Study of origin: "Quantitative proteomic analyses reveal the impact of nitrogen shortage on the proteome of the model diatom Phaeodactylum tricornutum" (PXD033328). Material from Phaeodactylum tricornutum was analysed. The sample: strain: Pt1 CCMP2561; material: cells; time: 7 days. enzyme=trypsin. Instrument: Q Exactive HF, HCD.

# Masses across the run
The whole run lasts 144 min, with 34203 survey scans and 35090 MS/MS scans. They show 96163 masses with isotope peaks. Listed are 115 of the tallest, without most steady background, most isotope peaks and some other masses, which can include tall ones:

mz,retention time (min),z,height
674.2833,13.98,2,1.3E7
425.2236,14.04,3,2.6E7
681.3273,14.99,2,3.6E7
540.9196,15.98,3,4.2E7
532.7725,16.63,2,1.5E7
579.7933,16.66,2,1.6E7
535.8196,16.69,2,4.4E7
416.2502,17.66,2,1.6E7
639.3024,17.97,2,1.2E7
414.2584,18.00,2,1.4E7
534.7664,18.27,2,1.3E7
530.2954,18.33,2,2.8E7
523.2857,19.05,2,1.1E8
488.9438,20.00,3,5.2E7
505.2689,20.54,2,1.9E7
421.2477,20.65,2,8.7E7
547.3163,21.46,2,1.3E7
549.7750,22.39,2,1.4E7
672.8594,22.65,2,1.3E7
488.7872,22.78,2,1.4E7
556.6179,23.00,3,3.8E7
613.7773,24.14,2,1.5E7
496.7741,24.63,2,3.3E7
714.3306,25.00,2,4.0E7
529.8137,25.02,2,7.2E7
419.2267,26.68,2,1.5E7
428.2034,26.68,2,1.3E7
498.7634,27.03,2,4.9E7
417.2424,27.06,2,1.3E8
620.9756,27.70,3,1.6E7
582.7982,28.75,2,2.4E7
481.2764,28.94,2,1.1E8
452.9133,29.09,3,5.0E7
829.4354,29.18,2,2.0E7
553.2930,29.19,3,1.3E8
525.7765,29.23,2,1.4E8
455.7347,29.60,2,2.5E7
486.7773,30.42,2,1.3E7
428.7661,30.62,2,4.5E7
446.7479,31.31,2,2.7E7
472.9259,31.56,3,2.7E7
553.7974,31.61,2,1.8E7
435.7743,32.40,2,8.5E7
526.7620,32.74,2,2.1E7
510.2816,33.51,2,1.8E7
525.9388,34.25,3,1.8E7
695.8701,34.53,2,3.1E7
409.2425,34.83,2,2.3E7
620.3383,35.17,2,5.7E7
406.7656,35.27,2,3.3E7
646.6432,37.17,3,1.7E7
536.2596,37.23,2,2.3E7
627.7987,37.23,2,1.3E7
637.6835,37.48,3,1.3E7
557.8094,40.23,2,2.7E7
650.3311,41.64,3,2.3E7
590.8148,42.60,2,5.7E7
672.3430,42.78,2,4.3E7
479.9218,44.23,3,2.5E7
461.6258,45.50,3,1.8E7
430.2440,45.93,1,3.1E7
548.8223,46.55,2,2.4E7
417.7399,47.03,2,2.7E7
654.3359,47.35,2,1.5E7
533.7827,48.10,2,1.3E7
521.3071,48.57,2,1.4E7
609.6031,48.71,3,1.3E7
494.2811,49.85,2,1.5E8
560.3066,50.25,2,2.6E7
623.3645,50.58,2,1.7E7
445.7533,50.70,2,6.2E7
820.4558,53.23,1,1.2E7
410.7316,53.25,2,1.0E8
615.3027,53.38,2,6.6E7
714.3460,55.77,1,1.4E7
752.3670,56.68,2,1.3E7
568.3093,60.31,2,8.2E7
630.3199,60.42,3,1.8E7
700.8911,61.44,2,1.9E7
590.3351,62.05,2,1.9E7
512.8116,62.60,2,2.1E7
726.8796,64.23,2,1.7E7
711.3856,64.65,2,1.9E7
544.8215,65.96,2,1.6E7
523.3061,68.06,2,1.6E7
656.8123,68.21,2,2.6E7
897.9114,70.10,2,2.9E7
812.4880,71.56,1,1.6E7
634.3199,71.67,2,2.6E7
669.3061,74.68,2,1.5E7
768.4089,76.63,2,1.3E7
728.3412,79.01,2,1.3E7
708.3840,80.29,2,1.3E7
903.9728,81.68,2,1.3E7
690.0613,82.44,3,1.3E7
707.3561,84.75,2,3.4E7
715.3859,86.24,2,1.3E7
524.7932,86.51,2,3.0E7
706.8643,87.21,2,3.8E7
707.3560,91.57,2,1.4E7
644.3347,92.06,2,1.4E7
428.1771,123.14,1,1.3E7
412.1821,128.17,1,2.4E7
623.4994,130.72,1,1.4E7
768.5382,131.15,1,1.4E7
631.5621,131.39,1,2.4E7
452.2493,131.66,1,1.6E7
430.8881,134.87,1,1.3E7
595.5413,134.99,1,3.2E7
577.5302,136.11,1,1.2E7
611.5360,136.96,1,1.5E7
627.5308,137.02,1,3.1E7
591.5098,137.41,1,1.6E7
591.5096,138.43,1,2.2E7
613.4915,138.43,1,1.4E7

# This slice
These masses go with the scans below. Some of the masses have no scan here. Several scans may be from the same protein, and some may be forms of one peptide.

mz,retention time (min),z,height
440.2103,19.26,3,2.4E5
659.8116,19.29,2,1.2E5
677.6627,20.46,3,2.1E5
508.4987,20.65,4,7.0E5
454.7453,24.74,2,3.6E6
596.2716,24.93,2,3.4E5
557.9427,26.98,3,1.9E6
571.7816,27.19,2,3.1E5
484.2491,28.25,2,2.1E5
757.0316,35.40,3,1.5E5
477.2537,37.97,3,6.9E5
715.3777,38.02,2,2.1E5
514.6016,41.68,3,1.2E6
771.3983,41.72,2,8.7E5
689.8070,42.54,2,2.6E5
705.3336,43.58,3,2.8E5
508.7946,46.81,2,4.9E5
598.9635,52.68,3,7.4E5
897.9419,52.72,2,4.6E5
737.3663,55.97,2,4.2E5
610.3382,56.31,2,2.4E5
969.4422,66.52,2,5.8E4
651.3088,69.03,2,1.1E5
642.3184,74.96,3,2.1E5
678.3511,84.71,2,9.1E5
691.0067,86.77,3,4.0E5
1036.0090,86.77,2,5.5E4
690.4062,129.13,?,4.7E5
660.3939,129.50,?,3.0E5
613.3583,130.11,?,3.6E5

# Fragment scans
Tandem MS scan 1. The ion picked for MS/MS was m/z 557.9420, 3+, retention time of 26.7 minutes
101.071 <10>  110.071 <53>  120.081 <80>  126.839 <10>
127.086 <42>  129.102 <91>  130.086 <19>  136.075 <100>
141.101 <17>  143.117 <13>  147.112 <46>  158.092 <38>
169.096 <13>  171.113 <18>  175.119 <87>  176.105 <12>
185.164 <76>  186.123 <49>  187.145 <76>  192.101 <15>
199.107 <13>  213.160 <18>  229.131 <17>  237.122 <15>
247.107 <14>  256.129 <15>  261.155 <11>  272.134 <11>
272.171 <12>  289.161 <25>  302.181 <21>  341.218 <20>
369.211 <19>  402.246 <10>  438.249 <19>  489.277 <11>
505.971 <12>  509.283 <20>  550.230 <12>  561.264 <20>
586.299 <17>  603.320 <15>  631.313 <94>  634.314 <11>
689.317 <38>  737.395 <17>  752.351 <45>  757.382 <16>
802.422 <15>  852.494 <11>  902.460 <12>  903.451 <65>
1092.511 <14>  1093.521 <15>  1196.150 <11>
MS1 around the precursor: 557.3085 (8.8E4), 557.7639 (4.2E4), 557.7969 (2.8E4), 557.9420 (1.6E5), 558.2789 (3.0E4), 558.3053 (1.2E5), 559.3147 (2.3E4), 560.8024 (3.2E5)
Best hit: EAHETLAVAM(+15.99)NSIGGR
Assignment confidence: good
Protein: glutamate synthase (ferredoxin) (GltX, B7GAZ5)
Marked peaks: 175.119 -> y(1), 289.161 -> y(3), 402.246 -> y(4), 489.277 -> y(5), 603.320 -> y(6), 752.351 -> b(7), 158.092 -> y(1)-NH3, 272.134 -> y(3)-NH3, 586.299 -> y(6)-NH3, 550.230 -> b(5)-H2O, 110.071 -> imm. H

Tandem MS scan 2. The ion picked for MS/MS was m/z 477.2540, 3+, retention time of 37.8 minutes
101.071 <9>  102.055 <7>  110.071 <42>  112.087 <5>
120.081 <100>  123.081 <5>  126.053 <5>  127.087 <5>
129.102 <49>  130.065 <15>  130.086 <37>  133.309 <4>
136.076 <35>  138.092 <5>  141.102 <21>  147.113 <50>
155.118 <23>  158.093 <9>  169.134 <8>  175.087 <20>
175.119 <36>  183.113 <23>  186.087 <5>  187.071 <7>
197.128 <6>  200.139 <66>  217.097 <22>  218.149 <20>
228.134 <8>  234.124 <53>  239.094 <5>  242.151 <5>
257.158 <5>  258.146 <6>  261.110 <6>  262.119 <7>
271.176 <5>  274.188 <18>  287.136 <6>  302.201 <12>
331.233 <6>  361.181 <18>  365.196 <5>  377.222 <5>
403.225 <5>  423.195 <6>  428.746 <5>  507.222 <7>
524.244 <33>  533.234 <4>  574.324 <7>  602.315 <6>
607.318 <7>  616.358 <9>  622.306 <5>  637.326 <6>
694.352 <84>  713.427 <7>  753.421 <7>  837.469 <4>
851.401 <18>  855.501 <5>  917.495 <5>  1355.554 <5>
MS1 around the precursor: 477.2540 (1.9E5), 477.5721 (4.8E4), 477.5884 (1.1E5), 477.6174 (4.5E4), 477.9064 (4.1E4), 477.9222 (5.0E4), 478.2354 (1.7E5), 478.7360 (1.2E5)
Best hit: NLTGQYHGLDIAK
Assignment confidence: firm
Protein: glutamate synthase (ferredoxin) (GltX, B7GAZ5)
Marked peaks: 147.113 -> y(1), 218.149 -> y(2), 331.233 -> y(3), 616.358 -> y(6), 753.421 -> y(7), 228.134 -> b(2), 129.102 -> y(1)-H2O, 130.086 -> y(1)-NH3, 200.139 -> a(2), 287.136 -> int(TGQ), 423.195 -> int(HGLD), 101.071 -> imm. Q, 110.071 -> imm. H, 136.076 -> imm. Y

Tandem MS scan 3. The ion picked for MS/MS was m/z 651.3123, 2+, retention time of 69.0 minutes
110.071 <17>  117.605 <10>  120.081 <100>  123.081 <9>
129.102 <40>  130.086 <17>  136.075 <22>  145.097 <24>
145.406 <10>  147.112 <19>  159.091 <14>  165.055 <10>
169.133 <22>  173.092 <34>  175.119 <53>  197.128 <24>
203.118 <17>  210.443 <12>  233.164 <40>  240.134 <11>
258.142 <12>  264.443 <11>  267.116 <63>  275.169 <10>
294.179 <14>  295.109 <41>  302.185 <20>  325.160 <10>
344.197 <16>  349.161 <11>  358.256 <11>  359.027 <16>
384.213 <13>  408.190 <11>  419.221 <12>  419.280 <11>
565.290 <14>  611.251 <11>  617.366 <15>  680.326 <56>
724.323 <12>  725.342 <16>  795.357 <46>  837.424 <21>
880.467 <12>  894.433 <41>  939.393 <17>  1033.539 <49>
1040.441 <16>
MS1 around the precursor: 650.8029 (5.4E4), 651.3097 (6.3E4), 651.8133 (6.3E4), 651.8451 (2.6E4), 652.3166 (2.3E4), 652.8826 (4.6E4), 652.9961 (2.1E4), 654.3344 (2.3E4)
Best hit: M(+15.99)FLVDFETQR
Assignment confidence: firm
Protein: glutamate synthase (ferredoxin) (GltX, B7GAZ5)
Marked peaks: 175.119 -> y(1), 680.326 -> y(5), 795.357 -> y(6), 894.433 -> y(7), 295.109 -> b(2), 408.190 -> b(3), 344.197 -> b(3)-CH4SO, 267.116 -> a(2), 120.081 -> imm. F

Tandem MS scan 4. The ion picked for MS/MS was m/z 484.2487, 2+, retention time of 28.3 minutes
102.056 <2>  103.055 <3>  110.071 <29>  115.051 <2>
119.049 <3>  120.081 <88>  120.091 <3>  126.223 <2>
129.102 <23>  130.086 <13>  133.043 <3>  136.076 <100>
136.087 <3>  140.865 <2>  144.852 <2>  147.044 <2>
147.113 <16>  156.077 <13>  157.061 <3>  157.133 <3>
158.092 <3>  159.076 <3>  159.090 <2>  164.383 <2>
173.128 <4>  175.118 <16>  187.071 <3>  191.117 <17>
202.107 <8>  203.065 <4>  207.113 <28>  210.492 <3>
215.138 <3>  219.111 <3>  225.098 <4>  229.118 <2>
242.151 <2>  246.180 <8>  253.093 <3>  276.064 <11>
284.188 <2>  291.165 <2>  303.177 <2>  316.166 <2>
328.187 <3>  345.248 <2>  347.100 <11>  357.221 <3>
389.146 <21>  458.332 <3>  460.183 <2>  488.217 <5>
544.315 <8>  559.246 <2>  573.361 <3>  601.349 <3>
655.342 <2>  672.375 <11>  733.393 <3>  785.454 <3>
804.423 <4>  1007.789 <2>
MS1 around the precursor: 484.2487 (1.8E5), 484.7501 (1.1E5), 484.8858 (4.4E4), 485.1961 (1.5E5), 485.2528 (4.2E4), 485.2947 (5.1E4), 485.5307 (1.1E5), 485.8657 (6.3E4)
Best hit: YAC(+57.02)DLVVK
Assignment confidence: firm
Protein: Isocitrate dehydrogenase [NAD(+)] 1, mitochondrial (IDH1, B7G620)
Marked peaks: 147.113 -> y(1), 246.180 -> y(2), 345.248 -> y(3), 458.332 -> y(4), 573.361 -> y(5), 733.393 -> y(6), 804.423 -> y(7), 129.102 -> y(1)-H2O, 130.086 -> y(1)-NH3, 207.113 -> a(2), 328.187 -> int(DLV), 347.100 -> int(AC(+57.02)D), 389.146 -> int(C(+57.02)DL), 460.183 -> int(AC(+57.02)DL), 488.217 -> int(C(+57.02)DLV), 133.043 -> imm. C(cam), 136.076 -> imm. Y

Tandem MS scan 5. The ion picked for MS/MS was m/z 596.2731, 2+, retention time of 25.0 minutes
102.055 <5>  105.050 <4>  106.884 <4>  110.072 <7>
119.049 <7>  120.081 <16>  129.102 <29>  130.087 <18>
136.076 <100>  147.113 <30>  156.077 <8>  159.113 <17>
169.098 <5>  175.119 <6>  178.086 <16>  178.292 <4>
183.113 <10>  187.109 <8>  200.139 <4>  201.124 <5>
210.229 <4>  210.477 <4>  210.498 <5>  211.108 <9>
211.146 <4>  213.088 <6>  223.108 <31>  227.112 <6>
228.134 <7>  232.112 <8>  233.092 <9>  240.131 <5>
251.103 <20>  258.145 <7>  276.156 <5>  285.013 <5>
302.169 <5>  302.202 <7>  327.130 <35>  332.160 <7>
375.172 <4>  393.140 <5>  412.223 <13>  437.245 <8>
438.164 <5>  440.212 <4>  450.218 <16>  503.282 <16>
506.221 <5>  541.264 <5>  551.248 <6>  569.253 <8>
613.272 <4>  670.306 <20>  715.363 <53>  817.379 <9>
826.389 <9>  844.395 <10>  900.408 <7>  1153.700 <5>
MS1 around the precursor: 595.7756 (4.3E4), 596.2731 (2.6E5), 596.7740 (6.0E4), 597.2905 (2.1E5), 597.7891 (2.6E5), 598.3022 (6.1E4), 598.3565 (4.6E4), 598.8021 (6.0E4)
Best hit: LNM(+15.99)FGYSSEK
Assignment confidence: firm
Protein: glutamate synthase (ferredoxin) (GltX, B7GAZ5)
Marked peaks: 147.113 -> y(1), 276.156 -> y(2), 450.218 -> y(4), 613.272 -> y(5), 670.306 -> y(6), 817.379 -> y(7), 228.134 -> b(2), 375.172 -> b(3), 129.102 -> y(1)-H2O, 130.087 -> y(1)-NH3, 258.145 -> y(2)-H2O, 900.408 -> y(8)-CH4SO, 211.108 -> b(2)-NH3, 200.139 -> a(2), 102.055 -> imm. E, 120.081 -> imm. F, 136.076 -> imm. Y

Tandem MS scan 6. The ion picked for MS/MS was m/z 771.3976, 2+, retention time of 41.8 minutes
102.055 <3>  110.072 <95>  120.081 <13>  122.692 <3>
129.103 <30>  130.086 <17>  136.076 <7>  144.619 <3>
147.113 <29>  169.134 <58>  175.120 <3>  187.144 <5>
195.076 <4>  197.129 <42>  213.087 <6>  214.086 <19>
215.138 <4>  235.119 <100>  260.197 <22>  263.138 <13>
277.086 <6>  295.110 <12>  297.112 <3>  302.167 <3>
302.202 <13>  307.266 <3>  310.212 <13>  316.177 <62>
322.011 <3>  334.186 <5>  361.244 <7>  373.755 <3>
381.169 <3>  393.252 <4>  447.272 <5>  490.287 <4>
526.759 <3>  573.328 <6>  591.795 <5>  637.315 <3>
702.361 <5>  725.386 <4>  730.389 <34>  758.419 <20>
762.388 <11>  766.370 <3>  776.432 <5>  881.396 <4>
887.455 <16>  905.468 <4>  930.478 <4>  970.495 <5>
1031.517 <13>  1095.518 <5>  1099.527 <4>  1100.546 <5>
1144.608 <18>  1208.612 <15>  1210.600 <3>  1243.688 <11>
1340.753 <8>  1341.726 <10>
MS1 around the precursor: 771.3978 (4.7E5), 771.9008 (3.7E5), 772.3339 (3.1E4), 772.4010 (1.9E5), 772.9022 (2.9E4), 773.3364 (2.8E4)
Best hit: HPVLTLDEM(+15.99)ETLK
Assignment confidence: firm
Protein: glutamate synthase (ferredoxin) (GltX, B7GAZ5)
Marked peaks: 147.113 -> y(1), 260.197 -> y(2), 361.244 -> y(3), 490.287 -> y(4), 637.315 -> y(5), 766.370 -> y(6), 881.396 -> y(7), 1095.518 -> y(9), 1208.612 -> y(10), 235.119 -> b(2), 334.186 -> b(3), 447.272 -> b(4), 776.432 -> b(7), 905.468 -> b(8), 526.759 -> b(9) 2+, 129.103 -> y(1)-H2O, 130.086 -> y(1)-NH3, 573.328 -> y(5)-CH4SO, 930.478 -> y(8)-CH4SO, 1144.608 -> y(10)-CH4SO, 316.177 -> b(3)-H2O, 758.419 -> b(7)-H2O, 887.455 -> b(8)-H2O, 762.388 -> precursor-H2O 2+, 169.134 -> int(PV-CO), 187.144 -> int(LT-CO), 197.129 -> int(PV), 215.138 -> int(LT), 277.086 -> int(EM(+15.99)), 310.212 -> int(PVL), 102.055 -> imm. E, 110.072 -> imm. H

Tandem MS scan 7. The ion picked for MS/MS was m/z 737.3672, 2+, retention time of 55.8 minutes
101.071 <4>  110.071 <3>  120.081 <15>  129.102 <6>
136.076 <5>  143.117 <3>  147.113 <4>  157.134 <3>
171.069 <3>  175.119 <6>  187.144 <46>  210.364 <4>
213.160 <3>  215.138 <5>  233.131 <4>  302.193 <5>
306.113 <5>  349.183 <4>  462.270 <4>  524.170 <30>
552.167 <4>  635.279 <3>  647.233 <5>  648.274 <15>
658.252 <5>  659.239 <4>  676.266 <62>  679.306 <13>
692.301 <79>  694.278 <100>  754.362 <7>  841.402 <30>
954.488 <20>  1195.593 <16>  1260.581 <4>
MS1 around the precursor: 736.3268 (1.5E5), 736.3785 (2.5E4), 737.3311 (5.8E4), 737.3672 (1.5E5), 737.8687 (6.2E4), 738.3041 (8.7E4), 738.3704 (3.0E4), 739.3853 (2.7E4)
Best hit: TLGTM(+15.99)LSYEISSR
Assignment confidence: firm
Protein: glutamate synthase (ferredoxin) (GltX, B7GAZ5)
Marked peaks: 175.119 -> y(1), 349.183 -> y(3), 462.270 -> y(4), 754.362 -> y(6), 841.402 -> y(7), 954.488 -> y(8), 215.138 -> b(2), 1195.593 -> y(11)-CH4SO, 187.144 -> a(2), 306.113 -> int(GTM(+15.99)), 136.076 -> imm. Y

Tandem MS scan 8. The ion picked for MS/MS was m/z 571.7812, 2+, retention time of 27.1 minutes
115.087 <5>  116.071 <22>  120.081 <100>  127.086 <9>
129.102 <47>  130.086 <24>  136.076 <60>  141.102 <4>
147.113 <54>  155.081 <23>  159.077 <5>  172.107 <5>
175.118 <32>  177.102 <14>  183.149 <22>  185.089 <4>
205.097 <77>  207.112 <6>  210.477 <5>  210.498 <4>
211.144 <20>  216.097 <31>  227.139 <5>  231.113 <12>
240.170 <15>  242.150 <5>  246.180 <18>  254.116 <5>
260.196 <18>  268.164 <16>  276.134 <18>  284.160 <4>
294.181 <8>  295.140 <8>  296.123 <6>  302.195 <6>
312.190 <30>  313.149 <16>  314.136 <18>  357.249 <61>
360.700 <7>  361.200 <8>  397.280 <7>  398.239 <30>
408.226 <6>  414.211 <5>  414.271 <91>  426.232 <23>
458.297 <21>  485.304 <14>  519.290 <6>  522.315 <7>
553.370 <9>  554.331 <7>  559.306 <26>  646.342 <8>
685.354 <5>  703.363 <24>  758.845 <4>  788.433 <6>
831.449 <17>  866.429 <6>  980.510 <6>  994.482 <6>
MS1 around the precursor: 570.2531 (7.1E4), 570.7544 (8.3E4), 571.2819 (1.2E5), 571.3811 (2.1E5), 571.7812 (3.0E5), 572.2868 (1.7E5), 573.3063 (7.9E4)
Best hit: FGAYGSPTDVK as its M+1 isotope
Assignment confidence: firm
Protein: PsbP C-terminal domain-containing protein (PTTT1_LOCUS41846, A0A8J9XAR1)
Marked peaks: 147.113 -> y(1), 246.180 -> y(2), 559.306 -> y(5), 646.342 -> y(6), 703.363 -> y(7), 866.429 -> y(8), 994.482 -> y(10), 205.097 -> b(2), 276.134 -> b(3), 129.102 -> y(1)-H2O, 130.086 -> y(1)-NH3, 685.354 -> y(7)-H2O, 177.102 -> a(2), 296.123 -> int(PTD-H2O), 314.136 -> int(PTD), 120.081 -> imm. F, 136.076 -> imm. Y

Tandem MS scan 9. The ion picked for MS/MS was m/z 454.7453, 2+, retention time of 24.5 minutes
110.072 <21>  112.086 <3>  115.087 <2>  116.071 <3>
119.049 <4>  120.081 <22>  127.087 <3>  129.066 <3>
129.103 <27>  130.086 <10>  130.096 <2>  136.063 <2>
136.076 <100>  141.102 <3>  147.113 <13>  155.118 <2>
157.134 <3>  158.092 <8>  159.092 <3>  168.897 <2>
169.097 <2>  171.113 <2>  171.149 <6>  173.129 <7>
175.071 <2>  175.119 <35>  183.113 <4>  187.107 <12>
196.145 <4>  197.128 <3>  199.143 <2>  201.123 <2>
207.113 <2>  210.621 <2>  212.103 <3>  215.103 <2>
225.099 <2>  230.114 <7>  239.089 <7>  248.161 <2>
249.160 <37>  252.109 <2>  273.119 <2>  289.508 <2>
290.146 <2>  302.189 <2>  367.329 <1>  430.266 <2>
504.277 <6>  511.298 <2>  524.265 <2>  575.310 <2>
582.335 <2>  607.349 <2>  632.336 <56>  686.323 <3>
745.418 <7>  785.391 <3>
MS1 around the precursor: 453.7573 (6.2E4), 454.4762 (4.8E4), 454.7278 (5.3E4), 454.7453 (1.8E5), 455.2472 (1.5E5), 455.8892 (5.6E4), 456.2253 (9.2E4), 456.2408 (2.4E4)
Best hit: YIGATLDR
Assignment confidence: firm
Protein: glutamate synthase (ferredoxin) (GltX, B7GAZ5)
Marked peaks: 175.119 -> y(1), 290.146 -> y(2), 504.277 -> y(4), 575.310 -> y(5), 632.336 -> y(6), 745.418 -> y(7), 158.092 -> y(1)-NH3, 273.119 -> y(2)-NH3, 249.160 -> a(2), 129.066 -> int(GA), 171.113 -> int(IG), 212.103 -> int(GAT-H2O), 230.114 -> int(GAT), 112.086 -> imm. R-NH3, 136.076 -> imm. Y

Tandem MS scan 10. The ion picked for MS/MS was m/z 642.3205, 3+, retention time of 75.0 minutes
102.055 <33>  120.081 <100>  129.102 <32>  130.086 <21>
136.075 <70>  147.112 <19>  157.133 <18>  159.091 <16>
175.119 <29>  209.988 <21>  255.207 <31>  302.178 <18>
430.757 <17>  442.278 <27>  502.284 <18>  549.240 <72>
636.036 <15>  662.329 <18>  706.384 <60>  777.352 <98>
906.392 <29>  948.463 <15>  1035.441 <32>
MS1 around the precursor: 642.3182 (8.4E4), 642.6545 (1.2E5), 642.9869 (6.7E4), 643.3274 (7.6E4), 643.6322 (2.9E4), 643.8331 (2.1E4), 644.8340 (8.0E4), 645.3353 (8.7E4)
Best hit: RNYDIDEEAINGLFQK
Assignment confidence: good
Protein: Isocitrate dehydrogenase [NAD(+)] 1, mitochondrial (IDH1, B7G620)
Marked peaks: 147.112 -> y(1), 706.384 -> y(6), 549.240 -> b(4), 662.329 -> b(5), 777.352 -> b(6), 906.392 -> b(7), 1035.441 -> b(8), 129.102 -> y(1)-H2O, 130.086 -> y(1)-NH3, 102.055 -> imm. E, 120.081 -> imm. F, 136.075 -> imm. Y

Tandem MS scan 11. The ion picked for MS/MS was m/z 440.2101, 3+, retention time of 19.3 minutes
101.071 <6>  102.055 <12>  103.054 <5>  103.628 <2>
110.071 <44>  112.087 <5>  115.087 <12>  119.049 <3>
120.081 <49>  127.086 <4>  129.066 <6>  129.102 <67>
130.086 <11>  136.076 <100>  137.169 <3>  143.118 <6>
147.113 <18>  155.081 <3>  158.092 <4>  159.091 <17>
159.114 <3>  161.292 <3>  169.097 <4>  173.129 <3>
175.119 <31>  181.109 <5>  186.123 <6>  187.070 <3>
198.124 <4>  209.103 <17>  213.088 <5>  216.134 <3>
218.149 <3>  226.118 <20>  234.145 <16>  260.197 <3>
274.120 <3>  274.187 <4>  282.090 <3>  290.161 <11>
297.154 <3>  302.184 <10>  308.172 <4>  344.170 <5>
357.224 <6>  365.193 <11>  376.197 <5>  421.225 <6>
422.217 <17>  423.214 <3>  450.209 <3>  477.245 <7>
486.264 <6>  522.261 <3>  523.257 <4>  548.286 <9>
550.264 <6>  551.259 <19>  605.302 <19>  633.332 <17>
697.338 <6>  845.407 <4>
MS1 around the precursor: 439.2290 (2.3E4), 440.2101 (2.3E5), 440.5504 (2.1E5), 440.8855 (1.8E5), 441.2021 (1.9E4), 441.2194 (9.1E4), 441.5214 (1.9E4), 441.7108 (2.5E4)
Best hit: HAVGGEYGAGWSK
Assignment confidence: firm
Protein: Isocitrate dehydrogenase [NAD(+)] 1, mitochondrial (IDH1, B7G620)
Marked peaks: 147.113 -> y(1), 234.145 -> y(2), 477.245 -> y(4), 548.286 -> y(5), 605.302 -> y(6), 209.103 -> b(2), 308.172 -> b(3), 365.193 -> b(4), 422.217 -> b(5), 551.259 -> b(6), 450.209 -> b(10) 2+, 129.102 -> y(1)-H2O, 130.086 -> y(1)-NH3, 216.134 -> y(2)-H2O, 290.161 -> b(3)-H2O, 181.109 -> a(2), 101.071 -> int(GA-CO), 129.066 -> int(GA), 187.070 -> int(GE), 274.120 -> int(WS), 102.055 -> imm. E, 110.071 -> imm. H, 136.076 -> imm. Y, 159.091 -> imm. W

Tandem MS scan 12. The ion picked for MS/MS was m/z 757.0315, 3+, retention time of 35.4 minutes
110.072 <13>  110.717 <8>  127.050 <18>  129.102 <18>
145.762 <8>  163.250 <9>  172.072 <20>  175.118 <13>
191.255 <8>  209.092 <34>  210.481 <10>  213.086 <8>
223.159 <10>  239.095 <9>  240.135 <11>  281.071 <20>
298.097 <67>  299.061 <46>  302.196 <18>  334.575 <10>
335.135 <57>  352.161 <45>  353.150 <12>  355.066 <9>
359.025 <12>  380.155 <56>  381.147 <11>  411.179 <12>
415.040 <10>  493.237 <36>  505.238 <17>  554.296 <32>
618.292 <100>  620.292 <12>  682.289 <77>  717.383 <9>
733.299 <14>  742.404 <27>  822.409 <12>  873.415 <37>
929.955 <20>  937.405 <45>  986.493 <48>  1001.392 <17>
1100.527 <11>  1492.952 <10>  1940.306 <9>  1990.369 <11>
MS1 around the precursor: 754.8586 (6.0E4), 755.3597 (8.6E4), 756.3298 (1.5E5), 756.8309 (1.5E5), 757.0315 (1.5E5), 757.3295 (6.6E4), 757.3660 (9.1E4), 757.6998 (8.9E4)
Best hit: C(+57.02)HLNTC(+57.02)PVGIATQDEELRR
Assignment confidence: good
Protein: glutamate synthase (ferredoxin) (GltX, B7GAZ5)
Marked peaks: 175.118 -> y(1), 822.409 -> y(14) 2+, 929.955 -> y(16) 2+, 986.493 -> y(17) 2+, 298.097 -> b(2), 411.179 -> b(3), 1100.527 -> y(9)-NH3, 110.072 -> imm. H

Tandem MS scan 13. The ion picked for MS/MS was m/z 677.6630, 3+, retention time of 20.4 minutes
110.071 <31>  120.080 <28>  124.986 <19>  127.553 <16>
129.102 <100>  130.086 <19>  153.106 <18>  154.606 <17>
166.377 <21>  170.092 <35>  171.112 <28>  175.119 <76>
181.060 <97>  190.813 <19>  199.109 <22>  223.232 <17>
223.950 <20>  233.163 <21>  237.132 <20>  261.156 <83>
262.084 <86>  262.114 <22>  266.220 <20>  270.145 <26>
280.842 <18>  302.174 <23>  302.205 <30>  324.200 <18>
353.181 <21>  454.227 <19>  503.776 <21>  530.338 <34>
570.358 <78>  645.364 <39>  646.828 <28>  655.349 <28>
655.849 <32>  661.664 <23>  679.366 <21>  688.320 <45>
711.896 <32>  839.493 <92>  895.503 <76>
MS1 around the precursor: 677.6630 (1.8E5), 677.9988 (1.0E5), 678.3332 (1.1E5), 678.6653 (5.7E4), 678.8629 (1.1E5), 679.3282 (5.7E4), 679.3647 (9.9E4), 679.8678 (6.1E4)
Best hit: NM(+15.99)AEM(+15.99)IGQTQHLDINKR
Assignment confidence: good
Protein: glutamate synthase (ferredoxin) (GltX, B7GAZ5)
Marked peaks: 175.119 -> y(1), 530.338 -> y(4), 645.364 -> y(5), 895.503 -> y(7), 655.349 -> y(11) 2+, 711.896 -> y(12) 2+, 262.084 -> b(2), 503.776 -> y(8)-NH3 2+, 110.071 -> imm. H, 655.849 -> y(11) 2+ isotope

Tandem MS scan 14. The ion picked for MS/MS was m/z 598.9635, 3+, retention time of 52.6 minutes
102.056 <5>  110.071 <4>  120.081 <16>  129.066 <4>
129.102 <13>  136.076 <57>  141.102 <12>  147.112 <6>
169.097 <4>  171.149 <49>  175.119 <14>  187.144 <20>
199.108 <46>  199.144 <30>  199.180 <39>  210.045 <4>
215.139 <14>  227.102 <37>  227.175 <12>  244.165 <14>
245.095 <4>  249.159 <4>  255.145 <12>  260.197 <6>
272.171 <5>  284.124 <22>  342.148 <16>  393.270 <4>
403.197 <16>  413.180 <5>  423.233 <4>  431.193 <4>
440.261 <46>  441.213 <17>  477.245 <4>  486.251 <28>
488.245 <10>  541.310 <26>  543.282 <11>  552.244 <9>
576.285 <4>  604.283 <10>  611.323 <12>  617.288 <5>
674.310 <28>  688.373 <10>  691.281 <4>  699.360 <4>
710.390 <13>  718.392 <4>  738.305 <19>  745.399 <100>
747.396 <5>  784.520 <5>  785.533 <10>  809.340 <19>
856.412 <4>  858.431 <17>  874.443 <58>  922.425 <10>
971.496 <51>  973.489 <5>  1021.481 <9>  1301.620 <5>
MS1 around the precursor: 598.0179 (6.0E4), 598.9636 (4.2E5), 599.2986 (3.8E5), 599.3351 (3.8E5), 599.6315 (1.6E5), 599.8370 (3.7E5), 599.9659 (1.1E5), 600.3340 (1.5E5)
Best hit: VVAPPM(+15.99)VYIAGEEM(+15.99)TR
Assignment confidence: firm
Protein: Isocitrate dehydrogenase [NAD(+)] 1, mitochondrial (IDH1, B7G620)
Marked peaks: 175.119 -> y(1), 552.244 -> y(4), 738.305 -> y(6), 809.340 -> y(7), 922.425 -> y(8), 199.144 -> b(2), 611.323 -> b(6), 710.390 -> b(7), 488.245 -> y(4)-CH4SO, 617.288 -> y(5)-CH4SO, 674.310 -> y(6)-CH4SO, 858.431 -> y(8)-CH4SO, 171.149 -> a(2), 342.148 -> int(PPM(+15.99)), 441.213 -> int(PPM(+15.99)V), 604.283 -> int(PPM(+15.99)VY), 102.056 -> imm. E, 136.076 -> imm. Y

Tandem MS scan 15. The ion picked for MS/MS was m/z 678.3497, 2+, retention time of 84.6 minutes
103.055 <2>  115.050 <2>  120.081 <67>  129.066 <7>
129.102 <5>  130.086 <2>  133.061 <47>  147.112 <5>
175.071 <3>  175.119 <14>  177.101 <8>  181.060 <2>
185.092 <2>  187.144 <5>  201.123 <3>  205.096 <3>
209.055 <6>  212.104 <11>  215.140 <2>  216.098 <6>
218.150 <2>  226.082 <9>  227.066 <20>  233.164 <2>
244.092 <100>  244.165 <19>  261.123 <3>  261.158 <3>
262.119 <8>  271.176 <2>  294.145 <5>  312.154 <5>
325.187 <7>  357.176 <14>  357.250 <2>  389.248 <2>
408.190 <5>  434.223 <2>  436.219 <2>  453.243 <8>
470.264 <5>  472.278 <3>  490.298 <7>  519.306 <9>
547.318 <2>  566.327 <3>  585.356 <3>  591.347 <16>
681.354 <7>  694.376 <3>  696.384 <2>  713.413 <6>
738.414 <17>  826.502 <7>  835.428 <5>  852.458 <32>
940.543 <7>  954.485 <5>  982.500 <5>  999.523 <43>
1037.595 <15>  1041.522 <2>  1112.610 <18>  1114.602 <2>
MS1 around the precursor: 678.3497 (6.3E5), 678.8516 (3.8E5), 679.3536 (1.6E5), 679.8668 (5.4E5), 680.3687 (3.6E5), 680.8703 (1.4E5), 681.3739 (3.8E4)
Best hit: DQIFNFTTTLR
Assignment confidence: firm
Protein: Isocitrate dehydrogenase [NAD(+)] 1, mitochondrial (IDH1, B7G620)
Marked peaks: 175.119 -> y(1), 389.248 -> y(3), 490.298 -> y(4), 591.347 -> y(5), 738.414 -> y(6), 852.458 -> y(7), 999.523 -> y(8), 1112.610 -> y(9), 244.092 -> b(2), 357.176 -> b(3), 271.176 -> y(2)-NH3, 835.428 -> y(7)-NH3, 982.500 -> y(8)-NH3, 226.082 -> b(2)-H2O, 227.066 -> b(2)-NH3, 216.098 -> a(2), 187.144 -> int(TL-CO), 215.140 -> int(TL), 233.164 -> int(IF-CO), 261.158 -> int(IF), 262.119 -> int(FN), 120.081 -> imm. F

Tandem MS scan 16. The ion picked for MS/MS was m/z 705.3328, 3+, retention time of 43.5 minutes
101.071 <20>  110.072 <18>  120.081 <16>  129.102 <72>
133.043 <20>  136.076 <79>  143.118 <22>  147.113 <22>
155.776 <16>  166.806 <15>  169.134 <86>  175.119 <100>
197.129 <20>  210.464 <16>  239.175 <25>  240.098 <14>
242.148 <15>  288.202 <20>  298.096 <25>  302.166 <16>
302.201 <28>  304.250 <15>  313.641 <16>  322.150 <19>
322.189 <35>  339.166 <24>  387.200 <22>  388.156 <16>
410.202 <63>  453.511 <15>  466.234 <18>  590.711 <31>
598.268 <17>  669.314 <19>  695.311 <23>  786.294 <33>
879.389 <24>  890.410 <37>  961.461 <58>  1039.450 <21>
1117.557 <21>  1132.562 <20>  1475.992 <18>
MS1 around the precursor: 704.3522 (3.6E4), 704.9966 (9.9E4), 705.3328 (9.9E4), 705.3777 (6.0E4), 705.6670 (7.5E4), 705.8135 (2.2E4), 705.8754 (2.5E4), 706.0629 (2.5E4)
Best hit: C(+57.02)HLNTC(+57.02)PVGIATQDEELR as its M+1 isotope
Assignment confidence: good
Protein: glutamate synthase (ferredoxin) (GltX, B7GAZ5)
Marked peaks: 175.119 -> y(1), 288.202 -> y(2), 890.410 -> y(7), 961.461 -> y(8), 298.096 -> b(2), 313.641 -> b(5) 2+, 786.294 -> b(6), 1039.450 -> b(9), 322.150 -> y(5)-H2O 2+, 133.043 -> a(1), 242.148 -> int(GIA), 101.071 -> imm. Q, 110.072 -> imm. H

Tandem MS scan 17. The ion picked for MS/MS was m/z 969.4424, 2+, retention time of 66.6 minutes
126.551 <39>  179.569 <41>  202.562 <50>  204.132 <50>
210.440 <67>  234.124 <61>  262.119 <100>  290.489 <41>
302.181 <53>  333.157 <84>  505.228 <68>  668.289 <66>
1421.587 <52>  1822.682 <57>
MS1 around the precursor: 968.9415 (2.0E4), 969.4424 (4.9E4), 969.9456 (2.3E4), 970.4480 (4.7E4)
Best hit: NFAAGM(+15.99)SGGIAYIYDADGK as its M+1 isotope
Assignment confidence: good
Protein: glutamate synthase (ferredoxin) (GltX, B7GAZ5)
Marked peaks: 204.132 -> y(2), 505.228 -> y(5), 668.289 -> y(6), 262.119 -> b(2), 333.157 -> b(3), 234.124 -> a(2)

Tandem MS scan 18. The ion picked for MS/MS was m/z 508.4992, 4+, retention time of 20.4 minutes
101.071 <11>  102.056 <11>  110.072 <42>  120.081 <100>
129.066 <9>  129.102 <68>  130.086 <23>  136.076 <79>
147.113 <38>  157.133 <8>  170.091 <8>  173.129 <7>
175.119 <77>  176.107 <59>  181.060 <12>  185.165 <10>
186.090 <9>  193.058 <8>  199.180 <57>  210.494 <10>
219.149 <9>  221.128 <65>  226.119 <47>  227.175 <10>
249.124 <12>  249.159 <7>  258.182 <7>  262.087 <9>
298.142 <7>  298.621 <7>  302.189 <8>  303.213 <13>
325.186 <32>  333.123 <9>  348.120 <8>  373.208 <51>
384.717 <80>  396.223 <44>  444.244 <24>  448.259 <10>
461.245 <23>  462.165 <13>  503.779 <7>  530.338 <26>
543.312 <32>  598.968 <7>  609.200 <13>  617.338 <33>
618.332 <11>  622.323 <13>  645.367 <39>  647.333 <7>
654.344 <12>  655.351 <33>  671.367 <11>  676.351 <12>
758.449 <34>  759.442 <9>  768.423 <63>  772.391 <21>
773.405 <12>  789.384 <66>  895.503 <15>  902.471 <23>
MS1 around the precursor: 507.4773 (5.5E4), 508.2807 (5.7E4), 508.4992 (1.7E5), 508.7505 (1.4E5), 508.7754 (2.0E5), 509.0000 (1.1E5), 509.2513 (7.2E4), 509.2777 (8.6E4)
The same neutral mass as scan 13, at another charge and at about the same time. Recurring here: scan 13's b(2), y(1), y(4), y(5), y(7) and y(11) 2+.
Best hit: NM(+15.99)AEM(+15.99)IGQTQHLDINKR
Assignment confidence: firm
Protein: glutamate synthase (ferredoxin) (GltX, B7GAZ5)
Marked peaks: 175.119 -> y(1), 303.213 -> y(2), 530.338 -> y(4), 645.367 -> y(5), 758.449 -> y(6), 895.503 -> y(7), 448.259 -> y(7) 2+, 655.351 -> y(11) 2+, 262.087 -> b(2), 333.123 -> b(3), 462.165 -> b(4), 609.200 -> b(5), 503.779 -> y(8)-NH3 2+, 618.332 -> y(10)-NH3 2+, 348.120 -> int(M(+15.99)AE), 101.071 -> imm. Q, 102.056 -> imm. E, 110.072 -> imm. H
Likely interfering peptide: FTPQVAPEK/2 at m/z 508.78, with 147.113 -> y(1), 249.124 -> b(2), 373.208 -> y(3), 444.244 -> y(4), 543.312 -> y(5), 671.367 -> y(6), 768.423 -> y(7)

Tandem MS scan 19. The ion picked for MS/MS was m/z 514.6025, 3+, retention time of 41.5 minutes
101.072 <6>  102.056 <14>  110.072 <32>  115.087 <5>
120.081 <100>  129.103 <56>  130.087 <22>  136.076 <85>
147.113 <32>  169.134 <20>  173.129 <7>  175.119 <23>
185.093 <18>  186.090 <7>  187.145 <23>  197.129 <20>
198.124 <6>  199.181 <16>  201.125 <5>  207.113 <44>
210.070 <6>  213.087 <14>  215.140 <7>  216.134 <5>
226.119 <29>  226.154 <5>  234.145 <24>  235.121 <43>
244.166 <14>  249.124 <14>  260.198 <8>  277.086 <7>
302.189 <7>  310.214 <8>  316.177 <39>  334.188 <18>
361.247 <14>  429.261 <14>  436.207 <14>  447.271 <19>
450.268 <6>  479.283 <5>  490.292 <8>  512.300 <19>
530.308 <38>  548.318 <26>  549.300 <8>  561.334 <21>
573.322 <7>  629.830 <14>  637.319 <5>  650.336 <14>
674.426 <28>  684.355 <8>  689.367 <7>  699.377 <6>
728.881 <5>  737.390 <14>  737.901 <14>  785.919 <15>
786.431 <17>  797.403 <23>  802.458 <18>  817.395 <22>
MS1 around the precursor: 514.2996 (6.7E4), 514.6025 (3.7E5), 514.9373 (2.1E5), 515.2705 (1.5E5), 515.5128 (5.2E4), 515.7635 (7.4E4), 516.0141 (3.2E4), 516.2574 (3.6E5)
Same neutral mass as scan 6, in a different charge state and at about the same time. Shared peaks include scan 6's b(2), b(3), b(4), y(1), y(2), y(3), y(4) and y(5).
Best hit: HPVLTLDEM(+15.99)ETLK
Assignment confidence: firm
Protein: glutamate synthase (ferredoxin) (GltX, B7GAZ5)
Marked peaks: 147.113 -> y(1), 260.198 -> y(2), 361.247 -> y(3), 490.292 -> y(4), 637.319 -> y(5), 235.121 -> b(2), 334.188 -> b(3), 447.271 -> b(4), 548.318 -> b(5), 129.103 -> y(1)-H2O, 130.087 -> y(1)-NH3, 573.322 -> y(5)-CH4SO, 817.395 -> y(7)-CH4SO, 316.177 -> b(3)-H2O, 429.261 -> b(4)-H2O, 530.308 -> b(5)-H2O, 310.214 -> int(PVL), 102.056 -> imm. E, 110.072 -> imm. H

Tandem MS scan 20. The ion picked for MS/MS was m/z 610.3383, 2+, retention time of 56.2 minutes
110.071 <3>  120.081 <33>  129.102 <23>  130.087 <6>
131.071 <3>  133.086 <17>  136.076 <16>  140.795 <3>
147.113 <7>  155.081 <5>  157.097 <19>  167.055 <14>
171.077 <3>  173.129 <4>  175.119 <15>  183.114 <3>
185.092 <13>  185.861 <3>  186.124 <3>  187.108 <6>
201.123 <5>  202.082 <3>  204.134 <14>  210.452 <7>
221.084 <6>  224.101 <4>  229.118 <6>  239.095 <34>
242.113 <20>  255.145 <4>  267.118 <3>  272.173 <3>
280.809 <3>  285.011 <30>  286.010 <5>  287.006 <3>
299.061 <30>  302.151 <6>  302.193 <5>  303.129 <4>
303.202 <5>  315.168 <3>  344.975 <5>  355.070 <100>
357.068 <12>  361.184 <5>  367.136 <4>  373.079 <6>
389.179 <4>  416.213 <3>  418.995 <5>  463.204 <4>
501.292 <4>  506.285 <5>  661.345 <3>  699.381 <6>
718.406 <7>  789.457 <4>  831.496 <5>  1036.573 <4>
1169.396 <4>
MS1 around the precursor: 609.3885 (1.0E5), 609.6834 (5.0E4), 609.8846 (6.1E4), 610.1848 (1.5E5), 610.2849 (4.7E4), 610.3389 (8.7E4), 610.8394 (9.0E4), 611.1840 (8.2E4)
Best hit: SPGFITSNLVGK
Assignment confidence: firm
Protein: Isocitrate dehydrogenase [NAD(+)] 1, mitochondrial (IDH1, B7G620)
Marked peaks: 147.113 -> y(1), 204.134 -> y(2), 303.202 -> y(3), 718.406 -> y(7), 831.496 -> y(8), 185.092 -> b(2), 242.113 -> b(3), 389.179 -> b(4), 129.102 -> y(1)-H2O, 130.087 -> y(1)-NH3, 186.124 -> y(2)-H2O, 187.108 -> y(2)-NH3, 224.101 -> b(3)-H2O, 157.097 -> a(2), 302.151 -> int(PGF), 303.129 -> int(TSN), 315.168 -> int(SNL), 416.213 -> int(ITSN), 120.081 -> imm. F

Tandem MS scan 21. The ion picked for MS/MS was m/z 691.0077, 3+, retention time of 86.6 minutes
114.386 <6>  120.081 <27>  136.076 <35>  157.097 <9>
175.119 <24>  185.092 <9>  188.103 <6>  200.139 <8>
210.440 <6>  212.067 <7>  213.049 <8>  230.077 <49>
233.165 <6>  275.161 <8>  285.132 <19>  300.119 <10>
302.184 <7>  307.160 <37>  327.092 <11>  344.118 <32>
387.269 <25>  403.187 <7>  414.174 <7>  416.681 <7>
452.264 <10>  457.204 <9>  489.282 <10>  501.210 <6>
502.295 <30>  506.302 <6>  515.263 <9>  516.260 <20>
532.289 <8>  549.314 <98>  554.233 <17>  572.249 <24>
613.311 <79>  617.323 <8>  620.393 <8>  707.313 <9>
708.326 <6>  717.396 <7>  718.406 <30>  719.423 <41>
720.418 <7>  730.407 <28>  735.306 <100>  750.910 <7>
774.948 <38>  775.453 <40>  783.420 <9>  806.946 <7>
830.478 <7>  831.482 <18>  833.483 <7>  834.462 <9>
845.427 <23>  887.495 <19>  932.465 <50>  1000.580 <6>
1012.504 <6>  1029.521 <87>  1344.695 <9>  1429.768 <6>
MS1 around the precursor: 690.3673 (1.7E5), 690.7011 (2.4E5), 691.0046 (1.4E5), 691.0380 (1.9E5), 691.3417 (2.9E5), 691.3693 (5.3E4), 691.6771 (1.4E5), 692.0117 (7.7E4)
Best hit: FHESAYPPIPSDLDDLVR
Assignment confidence: firm
Protein: glutamate synthase (ferredoxin) (GltX, B7GAZ5)
Marked peaks: 175.119 -> y(1), 387.269 -> y(3), 502.295 -> y(4), 617.323 -> y(5), 730.407 -> y(6), 845.427 -> y(7), 932.465 -> y(8), 1029.521 -> y(9), 515.263 -> y(9) 2+, 285.132 -> b(2), 414.174 -> b(3), 501.210 -> b(4), 572.249 -> b(5), 735.306 -> b(6), 416.681 -> b(7) 2+, 1012.504 -> y(9)-NH3, 554.233 -> b(5)-H2O, 707.313 -> a(6), 157.097 -> int(PS-CO), 185.092 -> int(PS), 300.119 -> int(PSD), 120.081 -> imm. F, 136.076 -> imm. Y

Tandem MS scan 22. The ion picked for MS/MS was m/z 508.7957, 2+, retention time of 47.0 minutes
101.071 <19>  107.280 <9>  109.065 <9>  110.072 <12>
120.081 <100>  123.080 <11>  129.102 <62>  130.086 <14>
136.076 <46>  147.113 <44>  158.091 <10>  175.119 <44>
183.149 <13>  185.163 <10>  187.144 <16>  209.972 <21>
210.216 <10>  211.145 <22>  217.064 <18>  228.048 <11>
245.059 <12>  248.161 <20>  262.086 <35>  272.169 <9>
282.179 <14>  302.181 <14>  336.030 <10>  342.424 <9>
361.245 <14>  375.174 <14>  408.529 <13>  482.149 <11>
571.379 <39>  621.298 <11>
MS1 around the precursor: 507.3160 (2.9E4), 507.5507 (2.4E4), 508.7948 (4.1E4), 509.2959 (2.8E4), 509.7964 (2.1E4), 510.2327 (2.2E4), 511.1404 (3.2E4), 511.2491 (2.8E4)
Best hit: M(+15.99)NLAPLLTK
Assignment confidence: firm
Protein: Isocitrate dehydrogenase [NAD(+)] 1, mitochondrial (IDH1, B7G620)
Marked peaks: 147.113 -> y(1), 248.161 -> y(2), 361.245 -> y(3), 571.379 -> y(5), 262.086 -> b(2), 375.174 -> b(3), 129.102 -> y(1)-H2O, 130.086 -> y(1)-NH3, 245.059 -> b(2)-NH3, 282.179 -> int(LAP)

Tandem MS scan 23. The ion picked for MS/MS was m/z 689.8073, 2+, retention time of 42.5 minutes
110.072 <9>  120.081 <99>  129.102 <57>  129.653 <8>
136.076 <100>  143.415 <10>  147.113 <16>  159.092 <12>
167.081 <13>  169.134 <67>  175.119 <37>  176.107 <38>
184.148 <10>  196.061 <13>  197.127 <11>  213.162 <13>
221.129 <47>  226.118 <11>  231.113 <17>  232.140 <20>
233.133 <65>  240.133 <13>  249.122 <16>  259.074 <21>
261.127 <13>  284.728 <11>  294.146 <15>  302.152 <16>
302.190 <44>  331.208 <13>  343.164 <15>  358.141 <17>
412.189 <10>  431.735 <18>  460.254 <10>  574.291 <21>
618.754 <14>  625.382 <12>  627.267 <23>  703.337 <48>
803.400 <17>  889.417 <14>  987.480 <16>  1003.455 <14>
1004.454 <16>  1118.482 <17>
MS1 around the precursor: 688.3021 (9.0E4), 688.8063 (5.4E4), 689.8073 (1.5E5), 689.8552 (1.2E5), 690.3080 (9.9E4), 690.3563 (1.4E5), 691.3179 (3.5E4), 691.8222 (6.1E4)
Best hit: M(+15.99)LDNWENEVGR
Assignment confidence: firm
Protein: glutamate synthase (ferredoxin) (GltX, B7GAZ5)
Marked peaks: 175.119 -> y(1), 232.140 -> y(2), 331.208 -> y(3), 460.254 -> y(4), 574.291 -> y(5), 703.337 -> y(6), 889.417 -> y(7), 1003.455 -> y(8), 1118.482 -> y(9), 261.127 -> b(2), 343.164 -> y(6)-H2O 2+, 197.127 -> b(2)-CH4SO, 358.141 -> b(3)-H2O, 233.133 -> a(2), 159.092 -> imm. W, 1004.454 -> y(8) isotope

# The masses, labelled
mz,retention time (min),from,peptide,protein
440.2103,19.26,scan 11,HAVGGEYGAGWSK,IDH1
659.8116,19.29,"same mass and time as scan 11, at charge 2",HAVGGEYGAGWSK,IDH1
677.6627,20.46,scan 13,NM(+15.99)AEM(+15.99)IGQTQHLDINKR,GltX
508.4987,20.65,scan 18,NM(+15.99)AEM(+15.99)IGQTQHLDINKR,GltX
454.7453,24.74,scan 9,YIGATLDR,GltX
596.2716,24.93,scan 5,LNM(+15.99)FGYSSEK,GltX
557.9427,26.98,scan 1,EAHETLAVAM(+15.99)NSIGGR,GltX
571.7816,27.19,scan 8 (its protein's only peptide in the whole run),FGAYGSPTDVK as its M+1 isotope,PsbP C-terminal domain-containing protein (A0A8J9XAR1) (rests on one peptide)
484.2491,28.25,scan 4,YAC(+57.02)DLVVK,IDH1
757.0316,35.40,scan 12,C(+57.02)HLNTC(+57.02)PVGIATQDEELRR,GltX
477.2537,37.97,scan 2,NLTGQYHGLDIAK,GltX
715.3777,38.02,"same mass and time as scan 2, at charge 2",NLTGQYHGLDIAK,GltX
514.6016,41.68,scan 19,HPVLTLDEM(+15.99)ETLK,GltX
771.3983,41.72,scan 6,HPVLTLDEM(+15.99)ETLK,GltX
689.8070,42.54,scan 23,M(+15.99)LDNWENEVGR,GltX
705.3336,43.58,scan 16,C(+57.02)HLNTC(+57.02)PVGIATQDEELR as its M+1 isotope,GltX
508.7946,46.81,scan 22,M(+15.99)NLAPLLTK,IDH1
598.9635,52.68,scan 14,VVAPPM(+15.99)VYIAGEEM(+15.99)TR,IDH1
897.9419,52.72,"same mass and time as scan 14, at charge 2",VVAPPM(+15.99)VYIAGEEM(+15.99)TR,IDH1
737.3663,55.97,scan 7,TLGTM(+15.99)LSYEISSR,GltX
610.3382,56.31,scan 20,SPGFITSNLVGK,IDH1
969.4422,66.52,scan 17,NFAAGM(+15.99)SGGIAYIYDADGK as its M+1 isotope,GltX
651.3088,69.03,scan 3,M(+15.99)FLVDFETQR,GltX
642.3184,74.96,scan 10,RNYDIDEEAINGLFQK,IDH1
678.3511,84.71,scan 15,DQIFNFTTTLR,IDH1
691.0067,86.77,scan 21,FHESAYPPIPSDLDDLVR,GltX
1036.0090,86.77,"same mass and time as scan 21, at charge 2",FHESAYPPIPSDLDDLVR,GltX
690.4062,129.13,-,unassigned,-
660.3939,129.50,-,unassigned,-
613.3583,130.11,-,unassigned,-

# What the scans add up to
- Scans 1, 2, 3, 5, 6, 7, 9, 12, 13, 16, 17, 18, 19, 21 and 23: 13 peptides of glutamate synthase (ferredoxin) (GltX, B7GAZ5). These scans cover residues 428-435, 479-488, 539-548, 636-648, 868-885, 979-994, 1216-1234, 1265-1281, 1310-1322, 1352-1364, 1496-1514 and 1557-1567 of its 1591 residues.
- Scans 4, 10, 11, 14, 15, 20 and 22: 7 peptides of Isocitrate dehydrogenase [NAD(+)] 1, mitochondrial (IDH1, B7G620). These scans cover residues 61-84, 188-200, 347-358, 425-435, 495-510 and 531-539 of its 548 residues.